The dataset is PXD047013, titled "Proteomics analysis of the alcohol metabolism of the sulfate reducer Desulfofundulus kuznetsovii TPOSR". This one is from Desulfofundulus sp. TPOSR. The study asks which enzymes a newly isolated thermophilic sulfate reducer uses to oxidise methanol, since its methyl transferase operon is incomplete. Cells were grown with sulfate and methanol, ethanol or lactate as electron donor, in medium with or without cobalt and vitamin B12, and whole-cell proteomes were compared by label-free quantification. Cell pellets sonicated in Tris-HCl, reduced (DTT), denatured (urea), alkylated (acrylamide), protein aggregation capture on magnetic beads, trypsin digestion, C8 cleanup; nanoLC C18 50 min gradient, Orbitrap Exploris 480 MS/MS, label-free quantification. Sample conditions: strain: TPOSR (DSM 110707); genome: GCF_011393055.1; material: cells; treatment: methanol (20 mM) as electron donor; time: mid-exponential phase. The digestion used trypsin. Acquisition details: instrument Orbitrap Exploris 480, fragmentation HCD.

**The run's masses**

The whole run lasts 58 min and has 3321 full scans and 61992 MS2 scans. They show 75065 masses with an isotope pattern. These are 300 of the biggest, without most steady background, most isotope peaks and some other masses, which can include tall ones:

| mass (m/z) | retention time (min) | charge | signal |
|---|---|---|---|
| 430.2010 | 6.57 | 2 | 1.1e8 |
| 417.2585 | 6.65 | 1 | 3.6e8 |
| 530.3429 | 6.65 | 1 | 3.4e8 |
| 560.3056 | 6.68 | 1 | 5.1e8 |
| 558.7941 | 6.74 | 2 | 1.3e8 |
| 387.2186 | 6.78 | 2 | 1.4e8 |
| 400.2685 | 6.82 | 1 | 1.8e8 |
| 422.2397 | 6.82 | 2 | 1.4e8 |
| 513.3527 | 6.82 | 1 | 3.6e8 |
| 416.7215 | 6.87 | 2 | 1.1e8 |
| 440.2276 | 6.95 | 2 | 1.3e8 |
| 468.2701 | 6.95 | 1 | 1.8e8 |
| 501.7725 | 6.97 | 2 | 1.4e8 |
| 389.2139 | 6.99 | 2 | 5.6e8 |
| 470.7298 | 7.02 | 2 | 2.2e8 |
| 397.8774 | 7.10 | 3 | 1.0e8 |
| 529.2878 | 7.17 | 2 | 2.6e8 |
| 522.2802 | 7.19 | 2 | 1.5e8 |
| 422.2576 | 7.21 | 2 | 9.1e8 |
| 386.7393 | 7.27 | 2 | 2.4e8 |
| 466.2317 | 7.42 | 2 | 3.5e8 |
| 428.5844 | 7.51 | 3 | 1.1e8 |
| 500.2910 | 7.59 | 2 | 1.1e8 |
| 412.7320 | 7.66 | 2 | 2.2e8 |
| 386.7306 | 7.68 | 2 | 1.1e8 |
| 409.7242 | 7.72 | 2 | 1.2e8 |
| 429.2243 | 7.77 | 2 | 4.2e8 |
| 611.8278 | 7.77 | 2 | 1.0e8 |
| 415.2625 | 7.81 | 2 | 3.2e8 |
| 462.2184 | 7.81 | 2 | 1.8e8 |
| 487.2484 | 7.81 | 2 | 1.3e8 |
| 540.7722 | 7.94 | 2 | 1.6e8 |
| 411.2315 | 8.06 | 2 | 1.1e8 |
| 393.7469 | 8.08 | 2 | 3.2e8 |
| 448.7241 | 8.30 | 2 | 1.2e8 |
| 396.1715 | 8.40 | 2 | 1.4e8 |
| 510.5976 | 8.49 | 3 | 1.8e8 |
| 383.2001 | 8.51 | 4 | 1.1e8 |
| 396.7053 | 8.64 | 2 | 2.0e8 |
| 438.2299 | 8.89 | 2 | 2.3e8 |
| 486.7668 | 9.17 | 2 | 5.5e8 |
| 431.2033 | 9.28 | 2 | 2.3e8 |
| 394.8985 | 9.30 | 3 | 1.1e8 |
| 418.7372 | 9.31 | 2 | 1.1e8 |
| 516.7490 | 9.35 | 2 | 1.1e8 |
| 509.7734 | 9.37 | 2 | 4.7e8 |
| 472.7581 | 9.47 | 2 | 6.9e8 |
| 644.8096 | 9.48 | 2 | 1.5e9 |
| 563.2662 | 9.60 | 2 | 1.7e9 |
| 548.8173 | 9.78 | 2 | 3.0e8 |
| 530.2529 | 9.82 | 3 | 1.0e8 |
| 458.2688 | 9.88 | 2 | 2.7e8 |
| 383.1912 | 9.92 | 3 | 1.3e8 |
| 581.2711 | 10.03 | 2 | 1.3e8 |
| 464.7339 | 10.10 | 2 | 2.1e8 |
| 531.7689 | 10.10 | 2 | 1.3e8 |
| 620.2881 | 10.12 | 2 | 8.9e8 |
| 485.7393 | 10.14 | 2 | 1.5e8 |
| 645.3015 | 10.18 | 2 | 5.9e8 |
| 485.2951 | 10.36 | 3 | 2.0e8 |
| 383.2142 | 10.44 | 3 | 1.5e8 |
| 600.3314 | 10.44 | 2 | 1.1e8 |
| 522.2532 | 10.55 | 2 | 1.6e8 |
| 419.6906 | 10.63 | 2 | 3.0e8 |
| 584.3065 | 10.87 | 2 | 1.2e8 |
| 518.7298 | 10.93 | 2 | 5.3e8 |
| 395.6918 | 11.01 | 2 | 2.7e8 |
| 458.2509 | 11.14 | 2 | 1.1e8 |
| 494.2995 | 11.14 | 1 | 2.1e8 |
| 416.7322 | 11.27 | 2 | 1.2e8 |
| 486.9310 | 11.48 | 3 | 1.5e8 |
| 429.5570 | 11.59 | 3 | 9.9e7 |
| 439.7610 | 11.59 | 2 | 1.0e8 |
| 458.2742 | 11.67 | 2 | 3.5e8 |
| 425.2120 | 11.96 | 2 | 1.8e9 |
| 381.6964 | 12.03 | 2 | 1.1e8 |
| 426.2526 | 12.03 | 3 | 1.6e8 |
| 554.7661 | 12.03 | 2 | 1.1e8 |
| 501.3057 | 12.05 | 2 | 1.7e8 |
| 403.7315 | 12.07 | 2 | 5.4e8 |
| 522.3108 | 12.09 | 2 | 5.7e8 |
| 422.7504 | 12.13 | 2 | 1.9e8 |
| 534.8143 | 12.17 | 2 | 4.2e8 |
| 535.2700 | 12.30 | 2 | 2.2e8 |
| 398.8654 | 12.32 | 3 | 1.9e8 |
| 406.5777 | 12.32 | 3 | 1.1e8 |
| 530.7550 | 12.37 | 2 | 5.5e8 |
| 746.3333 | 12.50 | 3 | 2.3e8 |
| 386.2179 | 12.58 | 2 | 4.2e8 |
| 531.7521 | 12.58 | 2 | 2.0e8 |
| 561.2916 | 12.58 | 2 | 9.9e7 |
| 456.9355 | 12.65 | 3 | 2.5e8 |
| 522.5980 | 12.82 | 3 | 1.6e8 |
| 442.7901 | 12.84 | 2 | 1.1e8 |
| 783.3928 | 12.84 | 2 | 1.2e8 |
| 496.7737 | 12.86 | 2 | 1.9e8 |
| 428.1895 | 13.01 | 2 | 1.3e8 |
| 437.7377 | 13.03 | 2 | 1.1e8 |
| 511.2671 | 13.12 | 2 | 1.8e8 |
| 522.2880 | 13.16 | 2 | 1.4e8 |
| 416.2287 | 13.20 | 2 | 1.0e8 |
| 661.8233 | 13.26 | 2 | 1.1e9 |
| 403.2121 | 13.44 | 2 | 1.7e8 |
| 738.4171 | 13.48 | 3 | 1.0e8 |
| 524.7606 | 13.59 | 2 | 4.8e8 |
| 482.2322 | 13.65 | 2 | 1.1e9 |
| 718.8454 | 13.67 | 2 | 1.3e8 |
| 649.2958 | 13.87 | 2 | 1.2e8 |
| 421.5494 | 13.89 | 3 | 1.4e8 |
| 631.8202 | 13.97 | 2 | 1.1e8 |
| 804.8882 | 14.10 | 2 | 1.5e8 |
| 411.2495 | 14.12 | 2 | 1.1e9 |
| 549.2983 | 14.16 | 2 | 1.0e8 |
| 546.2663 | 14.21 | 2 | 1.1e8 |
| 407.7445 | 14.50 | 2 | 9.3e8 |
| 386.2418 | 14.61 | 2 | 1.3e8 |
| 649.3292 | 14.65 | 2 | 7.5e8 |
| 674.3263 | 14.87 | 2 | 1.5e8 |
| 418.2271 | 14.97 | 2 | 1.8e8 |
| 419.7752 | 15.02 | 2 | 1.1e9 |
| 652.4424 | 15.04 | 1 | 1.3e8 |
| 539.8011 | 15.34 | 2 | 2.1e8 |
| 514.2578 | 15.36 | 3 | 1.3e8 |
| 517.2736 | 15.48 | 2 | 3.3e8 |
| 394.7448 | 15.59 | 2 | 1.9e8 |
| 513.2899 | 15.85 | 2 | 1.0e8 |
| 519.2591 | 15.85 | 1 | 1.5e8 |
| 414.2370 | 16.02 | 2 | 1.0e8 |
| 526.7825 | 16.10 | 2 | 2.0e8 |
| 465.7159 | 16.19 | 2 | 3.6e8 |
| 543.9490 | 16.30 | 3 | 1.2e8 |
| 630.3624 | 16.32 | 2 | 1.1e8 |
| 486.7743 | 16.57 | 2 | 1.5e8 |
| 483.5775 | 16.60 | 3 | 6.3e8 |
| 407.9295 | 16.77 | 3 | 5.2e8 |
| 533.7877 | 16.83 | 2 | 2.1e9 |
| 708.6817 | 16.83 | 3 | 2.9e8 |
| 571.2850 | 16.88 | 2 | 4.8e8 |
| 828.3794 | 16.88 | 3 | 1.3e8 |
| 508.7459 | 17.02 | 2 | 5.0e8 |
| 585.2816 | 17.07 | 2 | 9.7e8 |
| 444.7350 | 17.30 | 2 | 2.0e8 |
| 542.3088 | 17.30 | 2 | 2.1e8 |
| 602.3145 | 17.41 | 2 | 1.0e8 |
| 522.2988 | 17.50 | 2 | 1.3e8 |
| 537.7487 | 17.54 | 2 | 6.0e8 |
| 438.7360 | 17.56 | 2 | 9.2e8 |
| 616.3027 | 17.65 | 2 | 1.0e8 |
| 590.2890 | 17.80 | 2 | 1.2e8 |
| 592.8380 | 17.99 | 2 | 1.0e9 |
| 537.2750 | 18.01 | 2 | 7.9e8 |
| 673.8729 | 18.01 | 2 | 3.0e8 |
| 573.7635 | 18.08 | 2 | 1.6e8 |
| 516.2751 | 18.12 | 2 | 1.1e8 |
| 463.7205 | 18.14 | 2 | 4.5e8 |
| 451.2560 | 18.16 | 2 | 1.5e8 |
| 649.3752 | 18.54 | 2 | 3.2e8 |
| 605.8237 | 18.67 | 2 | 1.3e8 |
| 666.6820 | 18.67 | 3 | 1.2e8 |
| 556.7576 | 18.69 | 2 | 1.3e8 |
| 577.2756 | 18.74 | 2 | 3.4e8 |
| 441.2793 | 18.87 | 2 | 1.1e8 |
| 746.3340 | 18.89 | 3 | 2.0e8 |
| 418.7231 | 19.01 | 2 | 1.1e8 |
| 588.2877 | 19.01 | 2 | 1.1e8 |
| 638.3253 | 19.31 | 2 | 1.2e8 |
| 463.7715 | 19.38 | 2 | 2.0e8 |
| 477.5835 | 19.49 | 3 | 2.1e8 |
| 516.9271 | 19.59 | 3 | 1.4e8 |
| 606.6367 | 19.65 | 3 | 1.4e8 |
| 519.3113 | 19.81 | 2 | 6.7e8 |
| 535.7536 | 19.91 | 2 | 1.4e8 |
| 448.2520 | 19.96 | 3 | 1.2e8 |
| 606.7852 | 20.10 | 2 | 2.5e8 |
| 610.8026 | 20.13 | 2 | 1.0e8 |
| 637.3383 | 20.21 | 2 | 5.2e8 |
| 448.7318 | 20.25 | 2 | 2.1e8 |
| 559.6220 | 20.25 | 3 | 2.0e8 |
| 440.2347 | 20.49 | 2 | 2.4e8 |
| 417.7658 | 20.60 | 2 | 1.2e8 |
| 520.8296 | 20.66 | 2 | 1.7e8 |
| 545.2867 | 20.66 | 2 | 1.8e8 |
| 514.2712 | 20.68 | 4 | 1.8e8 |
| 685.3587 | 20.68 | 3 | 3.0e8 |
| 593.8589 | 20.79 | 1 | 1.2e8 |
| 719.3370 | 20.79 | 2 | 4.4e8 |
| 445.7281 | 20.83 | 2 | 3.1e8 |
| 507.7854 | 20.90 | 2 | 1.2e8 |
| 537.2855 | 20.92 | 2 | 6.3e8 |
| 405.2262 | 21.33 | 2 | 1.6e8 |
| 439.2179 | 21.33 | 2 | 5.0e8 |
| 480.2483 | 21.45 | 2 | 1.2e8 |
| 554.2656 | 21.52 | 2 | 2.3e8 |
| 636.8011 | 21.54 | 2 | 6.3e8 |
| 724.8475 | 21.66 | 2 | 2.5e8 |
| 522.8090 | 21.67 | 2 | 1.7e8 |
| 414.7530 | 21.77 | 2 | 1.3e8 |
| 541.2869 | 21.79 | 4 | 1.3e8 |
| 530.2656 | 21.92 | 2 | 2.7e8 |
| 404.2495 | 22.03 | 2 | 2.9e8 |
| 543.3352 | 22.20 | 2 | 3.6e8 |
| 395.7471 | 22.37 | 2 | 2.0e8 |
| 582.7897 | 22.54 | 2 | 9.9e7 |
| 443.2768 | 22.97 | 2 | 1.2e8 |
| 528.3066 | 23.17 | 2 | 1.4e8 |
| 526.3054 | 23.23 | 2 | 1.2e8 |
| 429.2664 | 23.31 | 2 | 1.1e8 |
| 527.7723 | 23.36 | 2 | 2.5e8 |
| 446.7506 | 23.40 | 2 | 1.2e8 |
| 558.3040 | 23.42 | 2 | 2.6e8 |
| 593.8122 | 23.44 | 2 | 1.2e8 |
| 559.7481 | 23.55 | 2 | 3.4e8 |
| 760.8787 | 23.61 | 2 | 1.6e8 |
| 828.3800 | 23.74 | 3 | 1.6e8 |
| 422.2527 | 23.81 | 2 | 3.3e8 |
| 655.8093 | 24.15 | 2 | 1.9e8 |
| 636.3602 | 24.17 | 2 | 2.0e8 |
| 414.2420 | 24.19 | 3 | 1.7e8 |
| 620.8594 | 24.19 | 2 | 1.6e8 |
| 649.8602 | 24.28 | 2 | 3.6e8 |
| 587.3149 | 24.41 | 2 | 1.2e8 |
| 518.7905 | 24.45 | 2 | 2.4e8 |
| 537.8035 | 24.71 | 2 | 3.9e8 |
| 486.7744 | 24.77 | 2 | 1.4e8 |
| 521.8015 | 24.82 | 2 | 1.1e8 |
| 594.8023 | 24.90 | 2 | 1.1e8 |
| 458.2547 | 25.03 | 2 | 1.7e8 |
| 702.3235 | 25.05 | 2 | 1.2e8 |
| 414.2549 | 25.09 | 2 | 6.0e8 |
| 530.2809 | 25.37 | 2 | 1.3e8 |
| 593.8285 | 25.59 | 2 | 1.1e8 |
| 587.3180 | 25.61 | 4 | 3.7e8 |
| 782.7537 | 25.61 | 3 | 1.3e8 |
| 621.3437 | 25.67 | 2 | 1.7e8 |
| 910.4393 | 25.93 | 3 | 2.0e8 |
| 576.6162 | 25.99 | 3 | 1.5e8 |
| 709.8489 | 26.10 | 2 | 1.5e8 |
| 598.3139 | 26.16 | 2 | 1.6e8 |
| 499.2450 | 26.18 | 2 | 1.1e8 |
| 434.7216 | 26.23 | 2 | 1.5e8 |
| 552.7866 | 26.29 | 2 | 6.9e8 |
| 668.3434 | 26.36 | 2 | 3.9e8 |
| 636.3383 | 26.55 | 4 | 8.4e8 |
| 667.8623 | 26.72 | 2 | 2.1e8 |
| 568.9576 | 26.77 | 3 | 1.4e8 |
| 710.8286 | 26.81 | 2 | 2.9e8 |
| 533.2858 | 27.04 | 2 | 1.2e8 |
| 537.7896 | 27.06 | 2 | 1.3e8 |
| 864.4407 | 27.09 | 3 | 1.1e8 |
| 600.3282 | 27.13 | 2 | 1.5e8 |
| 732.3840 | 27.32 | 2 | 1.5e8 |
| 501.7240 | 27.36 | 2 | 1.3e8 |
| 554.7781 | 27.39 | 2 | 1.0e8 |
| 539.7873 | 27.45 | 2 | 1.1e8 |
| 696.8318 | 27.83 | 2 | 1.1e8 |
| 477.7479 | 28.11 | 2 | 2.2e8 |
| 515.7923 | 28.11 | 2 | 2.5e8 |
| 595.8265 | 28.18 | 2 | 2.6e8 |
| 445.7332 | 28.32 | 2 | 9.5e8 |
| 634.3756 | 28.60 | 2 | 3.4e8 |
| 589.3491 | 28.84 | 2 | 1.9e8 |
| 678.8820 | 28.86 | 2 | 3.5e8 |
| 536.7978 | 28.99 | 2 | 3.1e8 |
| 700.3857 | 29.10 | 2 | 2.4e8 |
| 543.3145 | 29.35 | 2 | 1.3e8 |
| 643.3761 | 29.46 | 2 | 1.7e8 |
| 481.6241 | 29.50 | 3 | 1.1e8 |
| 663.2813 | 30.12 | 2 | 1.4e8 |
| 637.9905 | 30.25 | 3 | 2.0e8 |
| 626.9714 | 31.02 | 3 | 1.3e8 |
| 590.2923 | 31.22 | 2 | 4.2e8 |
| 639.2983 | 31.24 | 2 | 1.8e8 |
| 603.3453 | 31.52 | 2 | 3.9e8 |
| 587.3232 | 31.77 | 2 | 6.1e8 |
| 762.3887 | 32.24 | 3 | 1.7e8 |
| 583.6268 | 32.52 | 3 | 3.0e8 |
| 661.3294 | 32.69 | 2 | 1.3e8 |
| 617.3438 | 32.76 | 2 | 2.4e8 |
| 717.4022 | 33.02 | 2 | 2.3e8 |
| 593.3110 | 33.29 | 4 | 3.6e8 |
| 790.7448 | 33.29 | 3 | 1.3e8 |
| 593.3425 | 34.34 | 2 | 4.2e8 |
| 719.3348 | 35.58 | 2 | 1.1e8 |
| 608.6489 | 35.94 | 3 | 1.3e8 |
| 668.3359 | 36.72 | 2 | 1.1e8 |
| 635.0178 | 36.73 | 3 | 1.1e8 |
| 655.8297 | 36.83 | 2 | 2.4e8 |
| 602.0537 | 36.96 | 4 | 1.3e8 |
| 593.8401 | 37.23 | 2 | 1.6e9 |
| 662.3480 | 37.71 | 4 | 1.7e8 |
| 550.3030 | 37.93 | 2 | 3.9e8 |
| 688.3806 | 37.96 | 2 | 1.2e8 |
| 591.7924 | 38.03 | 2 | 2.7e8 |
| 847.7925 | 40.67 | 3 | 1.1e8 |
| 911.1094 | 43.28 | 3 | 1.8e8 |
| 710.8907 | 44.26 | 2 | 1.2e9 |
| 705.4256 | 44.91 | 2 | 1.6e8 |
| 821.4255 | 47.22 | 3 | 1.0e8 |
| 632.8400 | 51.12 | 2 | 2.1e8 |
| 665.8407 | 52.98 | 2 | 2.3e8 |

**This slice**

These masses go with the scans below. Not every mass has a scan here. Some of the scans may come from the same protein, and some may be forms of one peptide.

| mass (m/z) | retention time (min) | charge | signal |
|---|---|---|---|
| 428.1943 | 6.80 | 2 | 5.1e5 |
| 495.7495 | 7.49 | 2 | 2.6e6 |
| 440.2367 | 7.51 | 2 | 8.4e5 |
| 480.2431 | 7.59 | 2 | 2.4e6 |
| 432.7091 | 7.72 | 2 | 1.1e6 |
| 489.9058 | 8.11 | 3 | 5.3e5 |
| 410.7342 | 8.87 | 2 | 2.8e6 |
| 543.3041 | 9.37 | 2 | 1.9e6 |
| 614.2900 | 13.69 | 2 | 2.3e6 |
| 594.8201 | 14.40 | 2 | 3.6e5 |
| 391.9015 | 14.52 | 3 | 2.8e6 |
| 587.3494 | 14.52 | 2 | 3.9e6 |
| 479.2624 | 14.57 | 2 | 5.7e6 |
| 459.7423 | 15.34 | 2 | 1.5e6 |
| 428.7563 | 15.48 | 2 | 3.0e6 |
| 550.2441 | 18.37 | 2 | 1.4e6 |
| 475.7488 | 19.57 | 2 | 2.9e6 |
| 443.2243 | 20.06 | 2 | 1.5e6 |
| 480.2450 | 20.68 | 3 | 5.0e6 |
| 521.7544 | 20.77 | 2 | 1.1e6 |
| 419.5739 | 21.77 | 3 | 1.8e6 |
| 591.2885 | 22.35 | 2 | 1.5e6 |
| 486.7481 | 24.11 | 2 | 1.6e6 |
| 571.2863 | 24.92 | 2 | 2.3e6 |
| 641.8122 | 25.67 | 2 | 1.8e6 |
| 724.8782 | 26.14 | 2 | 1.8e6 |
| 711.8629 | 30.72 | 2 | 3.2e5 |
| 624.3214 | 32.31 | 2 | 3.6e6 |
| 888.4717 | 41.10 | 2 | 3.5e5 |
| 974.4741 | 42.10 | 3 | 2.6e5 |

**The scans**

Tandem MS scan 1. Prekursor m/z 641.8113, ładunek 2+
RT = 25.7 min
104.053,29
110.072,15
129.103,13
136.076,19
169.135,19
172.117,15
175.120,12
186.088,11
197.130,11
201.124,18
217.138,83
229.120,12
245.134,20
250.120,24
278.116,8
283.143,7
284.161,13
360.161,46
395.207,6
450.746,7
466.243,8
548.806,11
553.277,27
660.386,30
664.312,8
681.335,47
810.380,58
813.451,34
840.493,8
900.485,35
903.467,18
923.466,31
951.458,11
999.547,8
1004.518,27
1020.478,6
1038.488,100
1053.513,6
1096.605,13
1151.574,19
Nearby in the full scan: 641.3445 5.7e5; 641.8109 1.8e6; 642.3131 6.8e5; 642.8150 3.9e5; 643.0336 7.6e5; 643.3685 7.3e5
Peak labels:
ion	m/z
y1	175.12
y3	395.21
y4	466.24
y5	553.28
y6	681.34
y7	810.38
y8	923.47
y9	1038.49
y10	1151.57
b2	245.13
b3	360.16
y6-NH3	664.31
y9-H2O	1020.48
a2	217.14
int LD-CO	201.12
int LD	229.12
immonium M	104.05
immonium Y	136.08
Rank 1: MLDLEQSAGYR
Reliability: 99%
Not ruled out: n/a

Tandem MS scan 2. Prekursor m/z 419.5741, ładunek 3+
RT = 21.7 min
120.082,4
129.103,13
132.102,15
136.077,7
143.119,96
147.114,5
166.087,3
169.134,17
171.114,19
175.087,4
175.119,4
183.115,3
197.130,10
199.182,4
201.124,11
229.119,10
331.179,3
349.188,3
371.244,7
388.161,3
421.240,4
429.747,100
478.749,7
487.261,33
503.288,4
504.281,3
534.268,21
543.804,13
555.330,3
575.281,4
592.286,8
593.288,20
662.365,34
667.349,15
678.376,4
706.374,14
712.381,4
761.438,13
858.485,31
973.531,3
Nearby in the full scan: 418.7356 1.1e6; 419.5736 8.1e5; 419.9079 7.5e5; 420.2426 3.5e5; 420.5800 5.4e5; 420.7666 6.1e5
Peak labels: -
Rank 1: unknown

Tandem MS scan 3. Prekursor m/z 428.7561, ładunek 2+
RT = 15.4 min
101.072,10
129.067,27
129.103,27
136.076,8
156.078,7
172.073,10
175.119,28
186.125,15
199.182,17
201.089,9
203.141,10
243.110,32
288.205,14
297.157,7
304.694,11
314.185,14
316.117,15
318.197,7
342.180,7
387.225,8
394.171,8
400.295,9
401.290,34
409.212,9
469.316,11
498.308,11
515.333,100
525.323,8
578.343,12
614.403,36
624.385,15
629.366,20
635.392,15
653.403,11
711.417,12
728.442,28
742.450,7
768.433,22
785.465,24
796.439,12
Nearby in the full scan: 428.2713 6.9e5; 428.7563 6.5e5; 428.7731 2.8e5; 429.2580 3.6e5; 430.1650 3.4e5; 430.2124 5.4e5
Peak labels:
ion	m/z
y1	175.12
y2	288.21
y3	401.29
y4	515.33
y5	614.40
y6	728.44
y7	785.47
b2	129.07
b3	243.11
b4	342.18
y4-NH3	498.31
y6-NH3	711.42
y7-NH3	768.43
a2	101.07
a4	314.19
int GN	172.07
Rank 1: AGNVNLIR
Reliability: 99%
Not ruled out: n/a

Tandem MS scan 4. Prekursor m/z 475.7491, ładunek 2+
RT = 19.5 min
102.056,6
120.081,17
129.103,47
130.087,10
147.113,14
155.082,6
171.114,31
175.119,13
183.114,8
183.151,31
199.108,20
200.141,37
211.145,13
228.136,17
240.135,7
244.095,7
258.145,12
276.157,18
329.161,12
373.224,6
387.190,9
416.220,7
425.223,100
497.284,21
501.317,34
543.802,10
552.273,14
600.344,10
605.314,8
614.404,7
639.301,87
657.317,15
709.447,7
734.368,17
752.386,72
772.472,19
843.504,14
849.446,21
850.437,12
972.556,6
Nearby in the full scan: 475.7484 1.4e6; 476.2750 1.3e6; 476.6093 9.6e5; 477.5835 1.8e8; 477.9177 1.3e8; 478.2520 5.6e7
Peak labels:
ion	m/z
y1	147.11
y2	276.16
y4	552.27
y5	639.30
y6	752.39
y7	849.45
y7++	425.22
b2	199.11
y1-H2O	129.10
y1-NH3	130.09
y2-H2O	258.15
y3-H2O	387.19
y7-H2O++	416.22
a2	171.11
int PL-CO	183.15
int PL	211.15
immonium E	102.06
immonium F	120.08
Rank 1: TPLSFEEK
Reliability: 99%
Not ruled out: n/a

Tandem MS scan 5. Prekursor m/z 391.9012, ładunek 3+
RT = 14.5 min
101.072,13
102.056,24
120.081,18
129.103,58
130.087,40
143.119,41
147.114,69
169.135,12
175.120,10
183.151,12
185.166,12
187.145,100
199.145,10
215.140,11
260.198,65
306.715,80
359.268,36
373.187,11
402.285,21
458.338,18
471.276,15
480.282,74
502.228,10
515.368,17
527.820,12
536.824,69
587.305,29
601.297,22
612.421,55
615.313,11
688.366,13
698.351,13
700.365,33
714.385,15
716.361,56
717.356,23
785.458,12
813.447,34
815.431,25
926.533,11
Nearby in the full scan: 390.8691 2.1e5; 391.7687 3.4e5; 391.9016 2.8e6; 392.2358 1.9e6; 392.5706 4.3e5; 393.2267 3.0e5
Peak labels:
ion	m/z
y1	147.11
y2	260.20
y3	359.27
y4	458.34
y8++	480.28
y9++	536.82
b2	215.14
b6	716.36
b7	815.43
y1-H2O	129.10
y1-NH3	130.09
y8-H2O++	471.28
y9-H2O++	527.82
b6-H2O	698.35
a2	187.15
a6	688.37
int VV	199.15
int RSE	373.19
int RSEE	502.23
immonium E	102.06
Rank 1: TIRSEEVVLK
Reliability: 99%
Not ruled out: n/a

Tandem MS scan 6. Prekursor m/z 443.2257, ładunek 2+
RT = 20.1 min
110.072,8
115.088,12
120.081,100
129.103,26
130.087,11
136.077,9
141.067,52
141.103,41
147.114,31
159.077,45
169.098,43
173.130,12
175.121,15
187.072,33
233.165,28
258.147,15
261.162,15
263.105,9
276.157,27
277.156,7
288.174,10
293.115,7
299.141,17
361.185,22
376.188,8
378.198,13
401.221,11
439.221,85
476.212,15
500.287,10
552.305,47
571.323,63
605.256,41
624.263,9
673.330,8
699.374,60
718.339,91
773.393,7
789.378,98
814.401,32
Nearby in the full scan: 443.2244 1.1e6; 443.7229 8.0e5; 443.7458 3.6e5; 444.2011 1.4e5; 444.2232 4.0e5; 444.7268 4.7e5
Peak labels:
ion	m/z
y1	147.11
y2	276.16
y3	439.22
y4	552.31
y5	699.37
y6	814.40
b2	187.07
y1-H2O	129.10
y1-NH3	130.09
y2-H2O	258.15
a2	159.08
int FI-CO	233.17
int FI	261.16
int DF	263.11
int IY	277.16
int YE	293.12
int DFI	376.19
immonium F	120.08
immonium Y	136.08
Rank 1: ADFIYEK
Reliability: 99%
Not ruled out: n/a

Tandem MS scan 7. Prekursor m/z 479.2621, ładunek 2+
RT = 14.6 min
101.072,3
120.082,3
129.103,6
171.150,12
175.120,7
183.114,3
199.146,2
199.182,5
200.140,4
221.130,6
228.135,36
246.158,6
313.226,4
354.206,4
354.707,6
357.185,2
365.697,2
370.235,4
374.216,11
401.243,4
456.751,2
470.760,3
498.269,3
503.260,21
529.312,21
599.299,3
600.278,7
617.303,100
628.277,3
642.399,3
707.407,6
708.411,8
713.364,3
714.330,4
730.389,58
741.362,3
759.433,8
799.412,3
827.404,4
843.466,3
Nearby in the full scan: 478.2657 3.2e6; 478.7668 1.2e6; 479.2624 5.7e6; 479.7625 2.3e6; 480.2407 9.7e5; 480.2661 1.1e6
Peak labels:
ion	m/z
y1	175.12
y2	246.16
y3	374.22
y4	503.26
y5	617.30
y6	730.39
y6++	365.70
y7	843.47
b3	228.14
y5-H2O	599.30
y5-NH3	600.28
y6-NH3	713.36
a3	200.14
immonium Q	101.07
Rank 1: GGLLNEQAR
Reliability: 99%
Not ruled out: n/a

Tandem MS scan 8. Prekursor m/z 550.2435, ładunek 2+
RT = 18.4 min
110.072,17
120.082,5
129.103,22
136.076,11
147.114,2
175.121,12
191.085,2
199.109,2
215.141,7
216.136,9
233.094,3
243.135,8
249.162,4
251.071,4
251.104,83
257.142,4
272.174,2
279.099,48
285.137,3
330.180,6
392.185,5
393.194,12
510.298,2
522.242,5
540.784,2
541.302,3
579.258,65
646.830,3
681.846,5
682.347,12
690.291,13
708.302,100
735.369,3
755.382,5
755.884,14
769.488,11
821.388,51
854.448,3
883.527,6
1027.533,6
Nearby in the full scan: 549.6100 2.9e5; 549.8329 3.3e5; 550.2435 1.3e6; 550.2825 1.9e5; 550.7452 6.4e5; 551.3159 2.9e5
Peak labels:
ion	m/z
y1	175.12
y3	393.19
y4	522.24
y5	579.26
y6	708.30
y7	821.39
b2	279.10
b3	392.19
y6-H2O	690.29
a2	251.10
int IE-CO	215.14
int IE	243.14
immonium Y	136.08
Rank 1: DYIEGESMR
Reliability: 99%
Not ruled out: n/a

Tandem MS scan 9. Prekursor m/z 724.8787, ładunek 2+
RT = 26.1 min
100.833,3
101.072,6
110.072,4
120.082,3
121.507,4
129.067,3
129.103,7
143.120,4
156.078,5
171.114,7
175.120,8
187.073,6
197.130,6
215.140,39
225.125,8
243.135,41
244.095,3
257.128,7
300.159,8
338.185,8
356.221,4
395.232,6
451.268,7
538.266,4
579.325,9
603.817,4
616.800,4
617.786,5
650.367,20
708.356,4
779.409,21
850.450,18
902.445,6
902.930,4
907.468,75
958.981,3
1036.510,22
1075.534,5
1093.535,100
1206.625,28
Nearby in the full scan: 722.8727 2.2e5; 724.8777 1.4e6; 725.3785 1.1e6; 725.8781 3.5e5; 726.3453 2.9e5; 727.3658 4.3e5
Peak labels:
ion	m/z
y1	175.12
y2	338.19
y3	451.27
y4	579.33
y5	650.37
y6	779.41
y7	850.45
y8	907.47
y9	1036.51
y10	1093.54
y11	1206.63
y11++	603.82
b2	243.14
b3	356.22
y10-H2O	1075.53
y10-H2O++	538.27
b2-H2O	225.13
b4-H2O	395.23
a2	215.14
int GA	129.07
int IG-CO	143.12
int IG	171.11
int GE	187.07
int GEG	244.10
int IGE	300.16
immonium Q	101.07
Rank 1: ELIGEGAEAQIYR
Reliability: 99%
Not ruled out: n/a

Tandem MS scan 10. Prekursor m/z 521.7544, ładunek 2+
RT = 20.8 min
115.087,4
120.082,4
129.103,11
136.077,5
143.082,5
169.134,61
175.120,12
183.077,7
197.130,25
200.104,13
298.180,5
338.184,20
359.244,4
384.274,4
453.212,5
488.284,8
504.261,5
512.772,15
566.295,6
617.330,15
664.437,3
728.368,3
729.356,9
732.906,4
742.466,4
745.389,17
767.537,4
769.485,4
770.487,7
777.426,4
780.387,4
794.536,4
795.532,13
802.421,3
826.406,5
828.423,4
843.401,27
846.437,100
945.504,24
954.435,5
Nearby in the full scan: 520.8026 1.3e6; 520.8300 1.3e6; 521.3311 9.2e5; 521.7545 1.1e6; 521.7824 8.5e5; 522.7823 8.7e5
Peak labels:
ion	m/z
y1	175.12
y2	338.18
y3	453.21
y4	566.30
y5	729.36
y6	843.40
b2	200.10
y7-NH3	954.44
b2-NH3	183.08
immonium Y	136.08
Rank 1: AQNYLDYR
Reliability: 99%
Not ruled out: n/a

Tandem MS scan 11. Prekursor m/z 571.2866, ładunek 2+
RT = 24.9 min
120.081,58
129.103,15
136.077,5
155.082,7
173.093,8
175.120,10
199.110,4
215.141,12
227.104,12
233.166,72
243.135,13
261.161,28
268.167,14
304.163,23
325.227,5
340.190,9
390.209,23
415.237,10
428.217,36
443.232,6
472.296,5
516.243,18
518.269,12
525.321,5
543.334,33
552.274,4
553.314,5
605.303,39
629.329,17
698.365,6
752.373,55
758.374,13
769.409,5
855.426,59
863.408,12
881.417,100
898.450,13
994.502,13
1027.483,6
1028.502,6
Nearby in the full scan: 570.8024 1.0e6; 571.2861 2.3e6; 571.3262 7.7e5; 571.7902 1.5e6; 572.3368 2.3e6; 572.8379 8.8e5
Peak labels:
ion	m/z
y1	175.12
y5	518.27
y6	605.30
y8	881.42
y9	994.50
b2	261.16
b3	390.21
b6	752.37
a2	233.17
int LE-CO	215.14
int LE	243.14
immonium F	120.08
Rank 1: FLEFSQGASR
Reliability: 99%
Not ruled out: n/a

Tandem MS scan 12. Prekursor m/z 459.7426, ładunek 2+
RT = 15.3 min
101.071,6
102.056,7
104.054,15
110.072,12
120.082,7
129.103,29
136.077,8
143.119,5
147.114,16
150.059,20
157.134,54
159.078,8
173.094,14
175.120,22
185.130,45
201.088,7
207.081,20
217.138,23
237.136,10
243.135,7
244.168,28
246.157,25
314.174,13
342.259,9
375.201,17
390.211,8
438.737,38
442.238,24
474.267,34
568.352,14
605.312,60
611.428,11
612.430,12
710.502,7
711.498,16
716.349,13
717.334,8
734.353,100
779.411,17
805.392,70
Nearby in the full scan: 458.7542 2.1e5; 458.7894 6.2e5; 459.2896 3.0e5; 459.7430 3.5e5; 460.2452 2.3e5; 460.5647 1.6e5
Peak labels:
ion	m/z
y1	175.12
y2	246.16
y3	375.20
y4	474.27
y5	605.31
y6	734.35
y7	805.39
b2	185.13
b3	314.17
y6-H2O	716.35
y6-NH3	717.33
a2	157.13
int AE-CO	173.09
int AE	201.09
immonium E	102.06
immonium M	104.05
Rank 1: LAEMVEAR
Reliability: 99%
Not ruled out: n/a

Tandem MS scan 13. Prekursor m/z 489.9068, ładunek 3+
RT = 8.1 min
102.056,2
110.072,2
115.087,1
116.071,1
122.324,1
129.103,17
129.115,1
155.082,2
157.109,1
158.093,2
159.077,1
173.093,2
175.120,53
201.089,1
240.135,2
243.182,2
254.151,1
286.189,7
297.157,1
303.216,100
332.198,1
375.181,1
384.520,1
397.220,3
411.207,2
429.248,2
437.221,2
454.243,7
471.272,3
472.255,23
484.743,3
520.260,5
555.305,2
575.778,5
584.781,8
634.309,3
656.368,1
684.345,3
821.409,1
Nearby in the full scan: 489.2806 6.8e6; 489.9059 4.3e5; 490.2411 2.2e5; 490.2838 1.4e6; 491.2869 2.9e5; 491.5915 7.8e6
Peak labels:
ion	m/z
y1	175.12
y4	555.31
y5	684.35
y6	821.41
y6++	411.21
y7++	484.74
y8++	520.26
y9++	584.78
y10++	634.31
b2	201.09
y1-H2O	157.11
y1-NH3	158.09
y9-H2O++	575.78
a1	102.06
a2	173.09
immonium H	110.07
immonium R	129.12
Rank 1: EAVEAFHEHKDR
Reliability: 98%
Not ruled out: n/a

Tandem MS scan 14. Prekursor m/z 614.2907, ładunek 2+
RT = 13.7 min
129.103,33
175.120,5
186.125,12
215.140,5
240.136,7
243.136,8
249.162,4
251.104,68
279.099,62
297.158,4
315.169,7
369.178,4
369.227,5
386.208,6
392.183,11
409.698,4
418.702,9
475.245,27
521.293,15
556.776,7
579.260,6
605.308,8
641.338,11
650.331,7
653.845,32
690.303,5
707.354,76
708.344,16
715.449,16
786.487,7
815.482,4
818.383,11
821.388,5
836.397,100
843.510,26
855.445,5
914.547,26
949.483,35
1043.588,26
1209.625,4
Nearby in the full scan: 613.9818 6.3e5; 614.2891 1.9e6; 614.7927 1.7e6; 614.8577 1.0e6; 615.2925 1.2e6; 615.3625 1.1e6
Relative to scan 8, this peptide measures about 128.09 Da heavier. Shared peaks include scan 8's b2 and b3. Shifted by that mass: that scan's y3 to 521.29 (y4 here), y4 to 650.33 (y5 here), y5 to 707.35 (y6 here), y6 to 836.40 (y7 here), y7 to 949.48 (y8 here).
Peak labels:
ion	m/z
y4	521.29
y5	650.33
y6	707.35
y7	836.40
y7++	418.70
y8	949.48
y8++	475.25
y9++	556.78
b2	279.10
b3	392.18
y1-H2O	129.10
y7-H2O	818.38
y7-H2O++	409.70
a2	251.10
int IE-CO	215.14
int IE	243.14
Rank 1: DYIEGESMRK
Reliability: 99%
Not ruled out: n/a

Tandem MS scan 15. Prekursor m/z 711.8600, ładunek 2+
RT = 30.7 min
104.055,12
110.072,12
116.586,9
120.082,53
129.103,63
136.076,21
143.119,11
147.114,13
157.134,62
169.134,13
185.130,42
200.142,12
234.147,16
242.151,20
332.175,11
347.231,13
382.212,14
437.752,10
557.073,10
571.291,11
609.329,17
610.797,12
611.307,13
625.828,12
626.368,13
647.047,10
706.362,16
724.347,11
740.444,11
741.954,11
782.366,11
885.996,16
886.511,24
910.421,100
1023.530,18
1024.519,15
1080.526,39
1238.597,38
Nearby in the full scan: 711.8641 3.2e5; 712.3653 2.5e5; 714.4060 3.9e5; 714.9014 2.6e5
Peak labels:
ion	m/z
y1	147.11
y2	234.15
y3	347.23
y5	609.33
y8	910.42
y10	1080.53
y12	1238.60
b2	185.13
b3	242.15
y1-H2O	129.10
y12-H2O++	610.80
b5-H2O	382.21
a2	157.13
immonium F	120.08
Rank 1: ALGTGIGEDFDISK
Reliability: 45%
Not ruled out: ALGTGIGEDFDLSK - 45%

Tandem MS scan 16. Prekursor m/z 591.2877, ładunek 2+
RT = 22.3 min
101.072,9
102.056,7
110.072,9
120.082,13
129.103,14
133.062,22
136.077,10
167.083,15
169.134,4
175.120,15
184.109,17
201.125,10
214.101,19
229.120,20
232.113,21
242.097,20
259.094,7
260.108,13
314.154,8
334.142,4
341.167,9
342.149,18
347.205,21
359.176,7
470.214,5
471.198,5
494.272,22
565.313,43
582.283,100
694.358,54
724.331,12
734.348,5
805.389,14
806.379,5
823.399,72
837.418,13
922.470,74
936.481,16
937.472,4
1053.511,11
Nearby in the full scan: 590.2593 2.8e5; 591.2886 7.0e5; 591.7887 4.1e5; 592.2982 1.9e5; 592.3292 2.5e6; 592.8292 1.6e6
Peak labels:
ion	m/z
y1	175.12
y3	347.21
y4	494.27
y5	565.31
y6	694.36
y7	823.40
y8	922.47
y9	1053.51
b2	260.11
b3	359.18
y7-H2O	805.39
y7-NH3	806.38
b2-H2O	242.10
b3-H2O	341.17
b3-NH3	342.15
b4-H2O	470.21
b4-NH3	471.20
a1	101.07
a2	232.11
prec-H2O++	582.28
int VE-CO	201.13
int VE	229.12
int EE	259.09
immonium E	102.06
immonium F	120.08
Rank 1: QMVEEAFATR
Reliability: 99%
Not ruled out: n/a

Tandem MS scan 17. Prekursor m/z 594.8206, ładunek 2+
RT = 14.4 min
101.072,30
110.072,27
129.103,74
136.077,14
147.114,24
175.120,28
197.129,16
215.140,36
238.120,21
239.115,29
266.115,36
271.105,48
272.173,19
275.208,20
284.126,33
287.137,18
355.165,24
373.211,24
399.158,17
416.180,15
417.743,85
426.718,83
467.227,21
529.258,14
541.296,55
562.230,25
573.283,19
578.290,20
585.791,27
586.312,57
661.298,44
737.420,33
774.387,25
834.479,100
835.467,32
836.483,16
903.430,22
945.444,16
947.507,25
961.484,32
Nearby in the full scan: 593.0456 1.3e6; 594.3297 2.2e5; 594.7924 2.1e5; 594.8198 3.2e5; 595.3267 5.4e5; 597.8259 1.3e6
Peak labels: -
Rank 1: no peptide assigned

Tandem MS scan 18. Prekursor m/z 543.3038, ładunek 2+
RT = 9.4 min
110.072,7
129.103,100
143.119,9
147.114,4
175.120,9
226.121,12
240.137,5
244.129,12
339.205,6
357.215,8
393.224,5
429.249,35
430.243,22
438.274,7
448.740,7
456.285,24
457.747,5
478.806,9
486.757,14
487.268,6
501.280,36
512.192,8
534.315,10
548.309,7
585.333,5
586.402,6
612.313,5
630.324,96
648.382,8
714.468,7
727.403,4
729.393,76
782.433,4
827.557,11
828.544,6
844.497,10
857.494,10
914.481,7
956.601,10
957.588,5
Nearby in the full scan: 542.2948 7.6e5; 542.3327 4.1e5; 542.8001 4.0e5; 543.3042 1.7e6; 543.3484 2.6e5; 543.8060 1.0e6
Peak labels:
ion	m/z
y1	175.12
y4	430.24
y5	501.28
y6	630.32
y7	729.39
y8	857.49
y8++	429.25
y9++	486.76
b3	357.22
b4	456.29
b5	585.33
y6-H2O	612.31
b3-H2O	339.21
b4-H2O	438.27
int APA	240.14
int DK	244.13
Rank 1: LDKVEAPASR
Reliability: 99%
Not ruled out: n/a

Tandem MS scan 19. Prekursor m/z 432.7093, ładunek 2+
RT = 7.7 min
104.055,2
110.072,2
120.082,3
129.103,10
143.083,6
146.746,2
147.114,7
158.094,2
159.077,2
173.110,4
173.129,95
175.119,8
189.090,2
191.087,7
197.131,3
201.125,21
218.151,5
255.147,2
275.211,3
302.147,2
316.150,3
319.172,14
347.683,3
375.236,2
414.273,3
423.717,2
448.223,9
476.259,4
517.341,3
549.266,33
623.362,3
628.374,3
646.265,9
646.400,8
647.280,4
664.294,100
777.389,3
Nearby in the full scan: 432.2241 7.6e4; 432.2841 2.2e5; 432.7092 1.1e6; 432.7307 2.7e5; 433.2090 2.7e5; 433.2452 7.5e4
Peak labels:
ion	m/z
y1	175.12
y3	319.17
y4	448.22
y5	549.27
y6	664.29
y7	777.39
b2	201.13
b3	316.15
y1-NH3	158.09
y3-NH3	302.15
a2	173.13
Rank 1: SLDTEGSR
Reliability: 99%
Not ruled out: n/a

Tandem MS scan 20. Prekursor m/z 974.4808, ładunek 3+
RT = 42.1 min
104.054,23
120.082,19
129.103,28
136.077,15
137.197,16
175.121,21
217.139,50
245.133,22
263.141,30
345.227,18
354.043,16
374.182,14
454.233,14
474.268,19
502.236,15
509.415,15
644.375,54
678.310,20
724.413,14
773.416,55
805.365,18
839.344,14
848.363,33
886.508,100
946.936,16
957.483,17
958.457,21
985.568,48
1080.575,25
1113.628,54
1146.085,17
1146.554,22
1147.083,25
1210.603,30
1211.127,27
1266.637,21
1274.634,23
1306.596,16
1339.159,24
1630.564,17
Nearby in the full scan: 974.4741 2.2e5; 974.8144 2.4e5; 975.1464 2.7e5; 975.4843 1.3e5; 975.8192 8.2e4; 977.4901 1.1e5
Peak labels:
ion	m/z
y1	175.12
y3	345.23
y4	474.27
y6	644.38
y7	773.42
y8	886.51
y9	985.57
y10	1113.63
y19++	1080.58
y20++	1146.09
y21++	1210.60
y22++	1274.63
y23++	1339.16
b2	245.13
b3	374.18
b4	502.24
b14++	848.36
b14-H2O++	839.34
a2	217.14
immonium M	104.05
immonium Y	136.08
Rank 1: MLEQEMNNRYGAEEIQVLEGLEAVR
Reliability: 99%
Not ruled out: n/a

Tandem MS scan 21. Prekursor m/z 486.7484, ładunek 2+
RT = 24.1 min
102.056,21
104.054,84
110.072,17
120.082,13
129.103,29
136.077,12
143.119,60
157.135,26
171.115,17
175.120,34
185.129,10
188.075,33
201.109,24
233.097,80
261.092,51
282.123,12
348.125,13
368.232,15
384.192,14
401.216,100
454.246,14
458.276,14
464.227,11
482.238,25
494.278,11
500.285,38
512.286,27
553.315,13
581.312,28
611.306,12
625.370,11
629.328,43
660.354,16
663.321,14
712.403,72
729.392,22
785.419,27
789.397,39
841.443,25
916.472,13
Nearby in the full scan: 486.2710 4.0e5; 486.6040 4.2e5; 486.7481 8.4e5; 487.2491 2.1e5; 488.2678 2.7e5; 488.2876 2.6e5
Peak labels:
ion	m/z
y3	368.23
y5	512.29
y6	625.37
y7	712.40
y8	841.44
b2	261.09
b3	348.13
y5-H2O	494.28
a2	233.10
int GSH	282.12
immonium E	102.06
immonium M	104.05
immonium H	110.07
Rank 1: MESLGSHVL
Reliability: 99%
Not ruled out: n/a

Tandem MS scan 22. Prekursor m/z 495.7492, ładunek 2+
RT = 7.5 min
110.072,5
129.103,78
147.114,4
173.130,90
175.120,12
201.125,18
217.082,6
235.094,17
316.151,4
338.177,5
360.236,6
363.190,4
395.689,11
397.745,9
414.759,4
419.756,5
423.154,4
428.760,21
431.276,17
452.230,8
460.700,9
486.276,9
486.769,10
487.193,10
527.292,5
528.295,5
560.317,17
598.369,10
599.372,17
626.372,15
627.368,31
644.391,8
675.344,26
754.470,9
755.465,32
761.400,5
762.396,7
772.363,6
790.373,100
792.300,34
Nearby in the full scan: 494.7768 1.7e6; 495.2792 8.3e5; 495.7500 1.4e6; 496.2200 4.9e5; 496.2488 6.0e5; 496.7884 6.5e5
Peak labels:
ion	m/z
y1	175.12
y3	360.24
y4	431.28
y5	560.32
y6	675.34
y6++	338.18
y7	790.37
y7++	395.69
y8++	452.23
b2	201.13
b3	316.15
y7-H2O	772.36
a2	173.13
Rank 1: SLDDEAGKR
Reliability: 99%
Not ruled out: n/a

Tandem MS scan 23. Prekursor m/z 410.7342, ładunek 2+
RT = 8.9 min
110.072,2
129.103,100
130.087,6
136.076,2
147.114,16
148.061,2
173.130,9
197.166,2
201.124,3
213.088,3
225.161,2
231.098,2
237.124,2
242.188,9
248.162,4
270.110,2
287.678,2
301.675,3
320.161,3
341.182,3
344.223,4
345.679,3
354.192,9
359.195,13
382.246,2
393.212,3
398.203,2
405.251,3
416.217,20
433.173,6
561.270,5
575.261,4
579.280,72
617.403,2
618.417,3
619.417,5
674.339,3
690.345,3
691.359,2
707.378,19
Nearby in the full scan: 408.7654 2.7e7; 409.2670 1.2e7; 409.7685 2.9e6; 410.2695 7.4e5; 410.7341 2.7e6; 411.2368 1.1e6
Peak labels:
ion	m/z
y1	147.11
y3	359.20
y4	416.22
y5	579.28
y6	707.38
y6++	354.19
b2	242.19
b3	405.25
y1-H2O	129.10
y1-NH3	130.09
y3-H2O	341.18
y4-H2O	398.20
y5-H2O	561.27
y6-NH3	690.35
y6-NH3++	345.68
b2-NH3	225.16
int PD	213.09
int GPD	270.11
int YGPD	433.17
immonium Y	136.08
Rank 1: LKYGPDK
Reliability: 99%
Not ruled out: n/a

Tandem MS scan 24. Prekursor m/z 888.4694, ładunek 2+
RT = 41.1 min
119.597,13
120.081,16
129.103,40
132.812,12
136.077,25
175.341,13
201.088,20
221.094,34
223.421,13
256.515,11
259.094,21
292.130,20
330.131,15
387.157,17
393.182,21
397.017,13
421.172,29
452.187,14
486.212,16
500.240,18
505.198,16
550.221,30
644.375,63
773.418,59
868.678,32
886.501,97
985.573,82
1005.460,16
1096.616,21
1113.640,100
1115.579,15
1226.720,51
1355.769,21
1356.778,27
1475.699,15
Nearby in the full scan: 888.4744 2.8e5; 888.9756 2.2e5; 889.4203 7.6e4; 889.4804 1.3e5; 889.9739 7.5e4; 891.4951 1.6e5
Relative to scan 20, the neutral mass is about 1145.50 Da lighter. Recurring here: scan 20's y6, y7, y8, y9 and y10.
Peak labels:
ion	m/z
y6	644.38
y7	773.42
y8	886.50
y9	985.57
y10	1113.64
y11	1226.72
y12	1355.77
b2	221.09
b3	292.13
b4	421.17
b5	550.22
y10-NH3	1096.62
a4	393.18
int AE	201.09
int EE	259.09
int AEE	330.13
int EEIQ	500.24
immonium Y	136.08
y12 iso1	1356.78
Rank 1: YGAEEIQVLEGLEAVR
Reliability: 99%
Not ruled out: n/a

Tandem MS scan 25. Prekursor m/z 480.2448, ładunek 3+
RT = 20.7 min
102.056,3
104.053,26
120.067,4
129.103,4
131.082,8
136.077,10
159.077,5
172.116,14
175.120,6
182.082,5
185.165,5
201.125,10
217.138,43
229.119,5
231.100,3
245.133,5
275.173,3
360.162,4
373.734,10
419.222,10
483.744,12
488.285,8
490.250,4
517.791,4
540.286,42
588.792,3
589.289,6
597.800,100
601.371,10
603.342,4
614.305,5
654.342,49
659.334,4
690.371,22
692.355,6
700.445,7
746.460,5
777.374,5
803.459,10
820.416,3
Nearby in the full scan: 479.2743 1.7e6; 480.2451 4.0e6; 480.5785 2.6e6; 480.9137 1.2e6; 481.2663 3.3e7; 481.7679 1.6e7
Relative to scan 1, this peptide measures about 156.10 Da heavier. The peaks in common include that scan's b2, b3 and y1.
Peak labels:
ion	m/z
y1	175.12
y7++	419.22
y8++	483.74
y9++	540.29
y10++	597.80
y11++	654.34
b2	245.13
b3	360.16
y6-NH3	692.36
y7-NH3	820.42
y10-H2O++	588.79
y10-NH3++	589.29
a2	217.14
int SA-CO	131.08
int SA	159.08
int LD-CO	201.13
int LD	229.12
immonium E	102.06
immonium M	104.05
immonium Y	136.08
Rank 1: MLDLEQSAGYRR
Reliability: 99%
Not ruled out: n/a

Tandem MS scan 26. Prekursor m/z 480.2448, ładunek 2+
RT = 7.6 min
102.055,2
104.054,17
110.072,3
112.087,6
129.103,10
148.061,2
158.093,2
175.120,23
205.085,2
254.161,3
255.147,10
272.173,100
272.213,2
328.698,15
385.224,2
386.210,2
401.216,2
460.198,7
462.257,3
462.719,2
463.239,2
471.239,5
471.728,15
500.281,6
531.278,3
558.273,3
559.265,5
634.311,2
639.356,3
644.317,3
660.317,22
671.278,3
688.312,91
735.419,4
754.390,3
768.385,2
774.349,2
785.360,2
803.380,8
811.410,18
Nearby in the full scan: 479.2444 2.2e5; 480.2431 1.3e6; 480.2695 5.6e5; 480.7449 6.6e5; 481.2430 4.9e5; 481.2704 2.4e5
Peak labels:
ion	m/z
y1	175.12
y2	272.17
y3	401.22
y4	500.28
y5++	328.70
y6++	386.21
b4	460.20
b5	559.27
b6	688.31
b7	785.36
y1-NH3	158.09
y2-H2O	254.16
y2-NH3	255.15
y5-NH3	639.36
y6-NH3	754.39
y7-NH3	811.41
b6-NH3	671.28
a6	660.32
prec-H2O++	471.24
prec-NH3++	471.73
immonium E	102.06
immonium M	104.05
immonium R-NH3	112.09
Rank 1: MGDRVEPR
Reliability: 99%
Not ruled out: n/a

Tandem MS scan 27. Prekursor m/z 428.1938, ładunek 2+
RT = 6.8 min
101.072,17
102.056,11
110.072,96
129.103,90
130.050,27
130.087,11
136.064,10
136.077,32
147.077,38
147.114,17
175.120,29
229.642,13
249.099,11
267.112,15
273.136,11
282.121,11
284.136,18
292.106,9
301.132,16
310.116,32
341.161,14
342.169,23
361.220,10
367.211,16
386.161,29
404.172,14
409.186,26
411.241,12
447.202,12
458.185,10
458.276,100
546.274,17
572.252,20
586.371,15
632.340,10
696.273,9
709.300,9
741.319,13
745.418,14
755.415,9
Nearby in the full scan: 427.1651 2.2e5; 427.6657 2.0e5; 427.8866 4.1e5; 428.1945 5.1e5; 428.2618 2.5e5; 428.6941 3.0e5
Peak labels:
ion	m/z
y1	147.08
y2	284.14
y3	447.20
y4	546.27
y5++	342.17
b3	310.12
b4	409.19
b5	572.25
b6	709.30
y1-NH3	130.05
y2-NH3	267.11
b3-H2O	292.11
a3	282.12
int YH-CO	273.14
int YH	301.13
immonium Q	101.07
immonium H	110.07
immonium Y	136.08
Rank 1: DGHVYHQ
Reliability: 98%
Not ruled out: n/a

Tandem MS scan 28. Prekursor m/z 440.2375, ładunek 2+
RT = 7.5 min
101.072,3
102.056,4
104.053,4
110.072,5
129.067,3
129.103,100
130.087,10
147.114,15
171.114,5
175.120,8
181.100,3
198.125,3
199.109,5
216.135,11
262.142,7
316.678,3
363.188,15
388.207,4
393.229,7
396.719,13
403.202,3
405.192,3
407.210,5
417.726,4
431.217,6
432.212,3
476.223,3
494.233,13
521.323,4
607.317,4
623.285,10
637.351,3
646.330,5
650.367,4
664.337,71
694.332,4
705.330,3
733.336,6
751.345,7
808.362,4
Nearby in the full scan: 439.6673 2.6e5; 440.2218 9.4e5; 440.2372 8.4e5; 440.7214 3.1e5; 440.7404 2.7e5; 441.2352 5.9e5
Peak labels:
ion	m/z
y1	147.11
y2	262.14
y3	363.19
y4	494.23
y5	607.32
y6	664.34
y7++	396.72
b2	216.14
y1-H2O	129.10
y1-NH3	130.09
y4-H2O	476.22
y6-H2O	646.33
y7-NH3++	388.21
b2-H2O	198.13
b2-NH3	199.11
int GI	171.11
int GIMT	403.20
immonium M	104.05
Rank 1: SKGIMTDK
Reliability: 99%
Not ruled out: n/a

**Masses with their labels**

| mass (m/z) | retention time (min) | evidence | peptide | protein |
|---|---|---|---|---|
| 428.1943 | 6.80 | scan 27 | DGHVYHQ | gyrB |
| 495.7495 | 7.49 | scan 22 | SLDDEAGKR | Serine/threonine protein kinase (A0A1M6E0S9) |
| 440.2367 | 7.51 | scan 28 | SKGIMTDK | rpsH |
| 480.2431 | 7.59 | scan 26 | MGDRVEPR | gyrB |
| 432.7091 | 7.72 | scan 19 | SLDTEGSR | Serine/threonine protein kinase (A0A1M6E0S9) |
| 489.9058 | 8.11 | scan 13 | EAVEAFHEHKDR | Serine/threonine protein kinase (A0A1M6E0S9) |
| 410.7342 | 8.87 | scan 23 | LKYGPDK | rpsH |
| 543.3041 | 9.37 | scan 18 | LDKVEAPASR | rpsH |
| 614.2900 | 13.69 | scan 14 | DYIEGESMRK | Serine/threonine protein kinase (A0A1M6E0S9) |
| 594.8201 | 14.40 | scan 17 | not assigned | - |
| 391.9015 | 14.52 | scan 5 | TIRSEEVVLK | Serine/threonine protein kinase (A0A1M6E0S9) |
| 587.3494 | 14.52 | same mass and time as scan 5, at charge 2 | TIRSEEVVLK | Serine/threonine protein kinase (A0A1M6E0S9) |
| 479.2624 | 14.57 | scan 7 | GGLLNEQAR | Serine/threonine protein kinase (A0A1M6E0S9) |
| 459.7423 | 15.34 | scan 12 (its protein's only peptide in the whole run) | LAEMVEAR | DRTGG domain-containing protein (A0A1M6EN85) (rests on one peptide) |
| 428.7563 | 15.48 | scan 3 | AGNVNLIR | Pyruvoyl-dependent arginine decarboxylase AaxB (A0A1M6A6R4) |
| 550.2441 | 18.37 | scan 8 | DYIEGESMR | Serine/threonine protein kinase (A0A1M6E0S9) |
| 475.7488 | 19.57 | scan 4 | TPLSFEEK | a variant or close relative of DUF4351 domain-containing protein (A0A6N7IPQ8) |
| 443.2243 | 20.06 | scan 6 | ADFIYEK | Serine/threonine protein kinase (A0A1M6E0S9) |
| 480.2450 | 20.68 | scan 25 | MLDLEQSAGYRR | DUF4351 domain-containing protein (A0A6N7IPQ8) |
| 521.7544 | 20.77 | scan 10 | AQNYLDYR | DUF4351 domain-containing protein (A0A6N7IPQ8) |
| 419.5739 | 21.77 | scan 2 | not assigned | - |
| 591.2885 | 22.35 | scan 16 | QMVEEAFATR | Pyruvoyl-dependent arginine decarboxylase AaxB (A0A1M6A6R4) |
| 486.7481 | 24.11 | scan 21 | MESLGSHVL | Regulatory protein, gntR family (A0A1M6KF79) |
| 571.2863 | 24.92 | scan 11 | FLEFSQGASR | Serine/threonine protein kinase (A0A1M6E0S9) |
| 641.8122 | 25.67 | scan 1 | MLDLEQSAGYR | DUF4351 domain-containing protein (A0A6N7IPQ8) |
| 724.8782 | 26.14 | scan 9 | ELIGEGAEAQIYR | Serine/threonine protein kinase (A0A1M6E0S9) |
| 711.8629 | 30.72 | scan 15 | ALGTGIGEDFDISK (I or L uncertain) | gyrB |
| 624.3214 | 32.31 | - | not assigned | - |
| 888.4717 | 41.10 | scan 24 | YGAEEIQVLEGLEAVR | gyrB |
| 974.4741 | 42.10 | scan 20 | MLEQEMNNRYGAEEIQVLEGLEAVR | gyrB |

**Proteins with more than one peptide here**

- Scans 1, 4, 10 and 25: 4 peptides of DUF4351 domain-containing protein (GFC01_04615, A0A6N7IPQ8, Desulfofundulus thermobenzoicus) or of its close relatives.
- Scans 3 and 16: 2 peptides of Pyruvoyl-dependent arginine decarboxylase AaxB (SAMN02745219_00031, A0A1M6A6R4, Desulfofundulus thermosubterraneus). These scans cover residues 33-40 and 113-122 of its 152 residues.
- Scans 5, 6, 7, 8, 9, 11, 13, 14, 19 and 22: 10 peptides of Serine/threonine protein kinase (SAMN02745219_01084, A0A1M6E0S9, Desulfofundulus thermosubterraneus). These scans cover residues 575-583, 622-629, 654-666, 669-678, 724-733, 755-766, 990-996, 1316-1324 and 1338-1347 of its 1517 residues.
- Scans 15, 20, 24, 26 and 27: 5 peptides of DNA gyrase subunit B (gyrB, A0A1M6D121, Desulfofundulus thermosubterraneus). These scans cover residues 1-25, 141-147, 476-489 and 613-620 of its 636 residues.
- Scans 18, 23 and 28: 3 peptides of Small ribosomal subunit protein uS8 (rpsH, A0A1M6G948, Desulfofundulus thermosubterraneus). These scans cover residues 22-31, 64-70 and 109-116 of its 132 residues.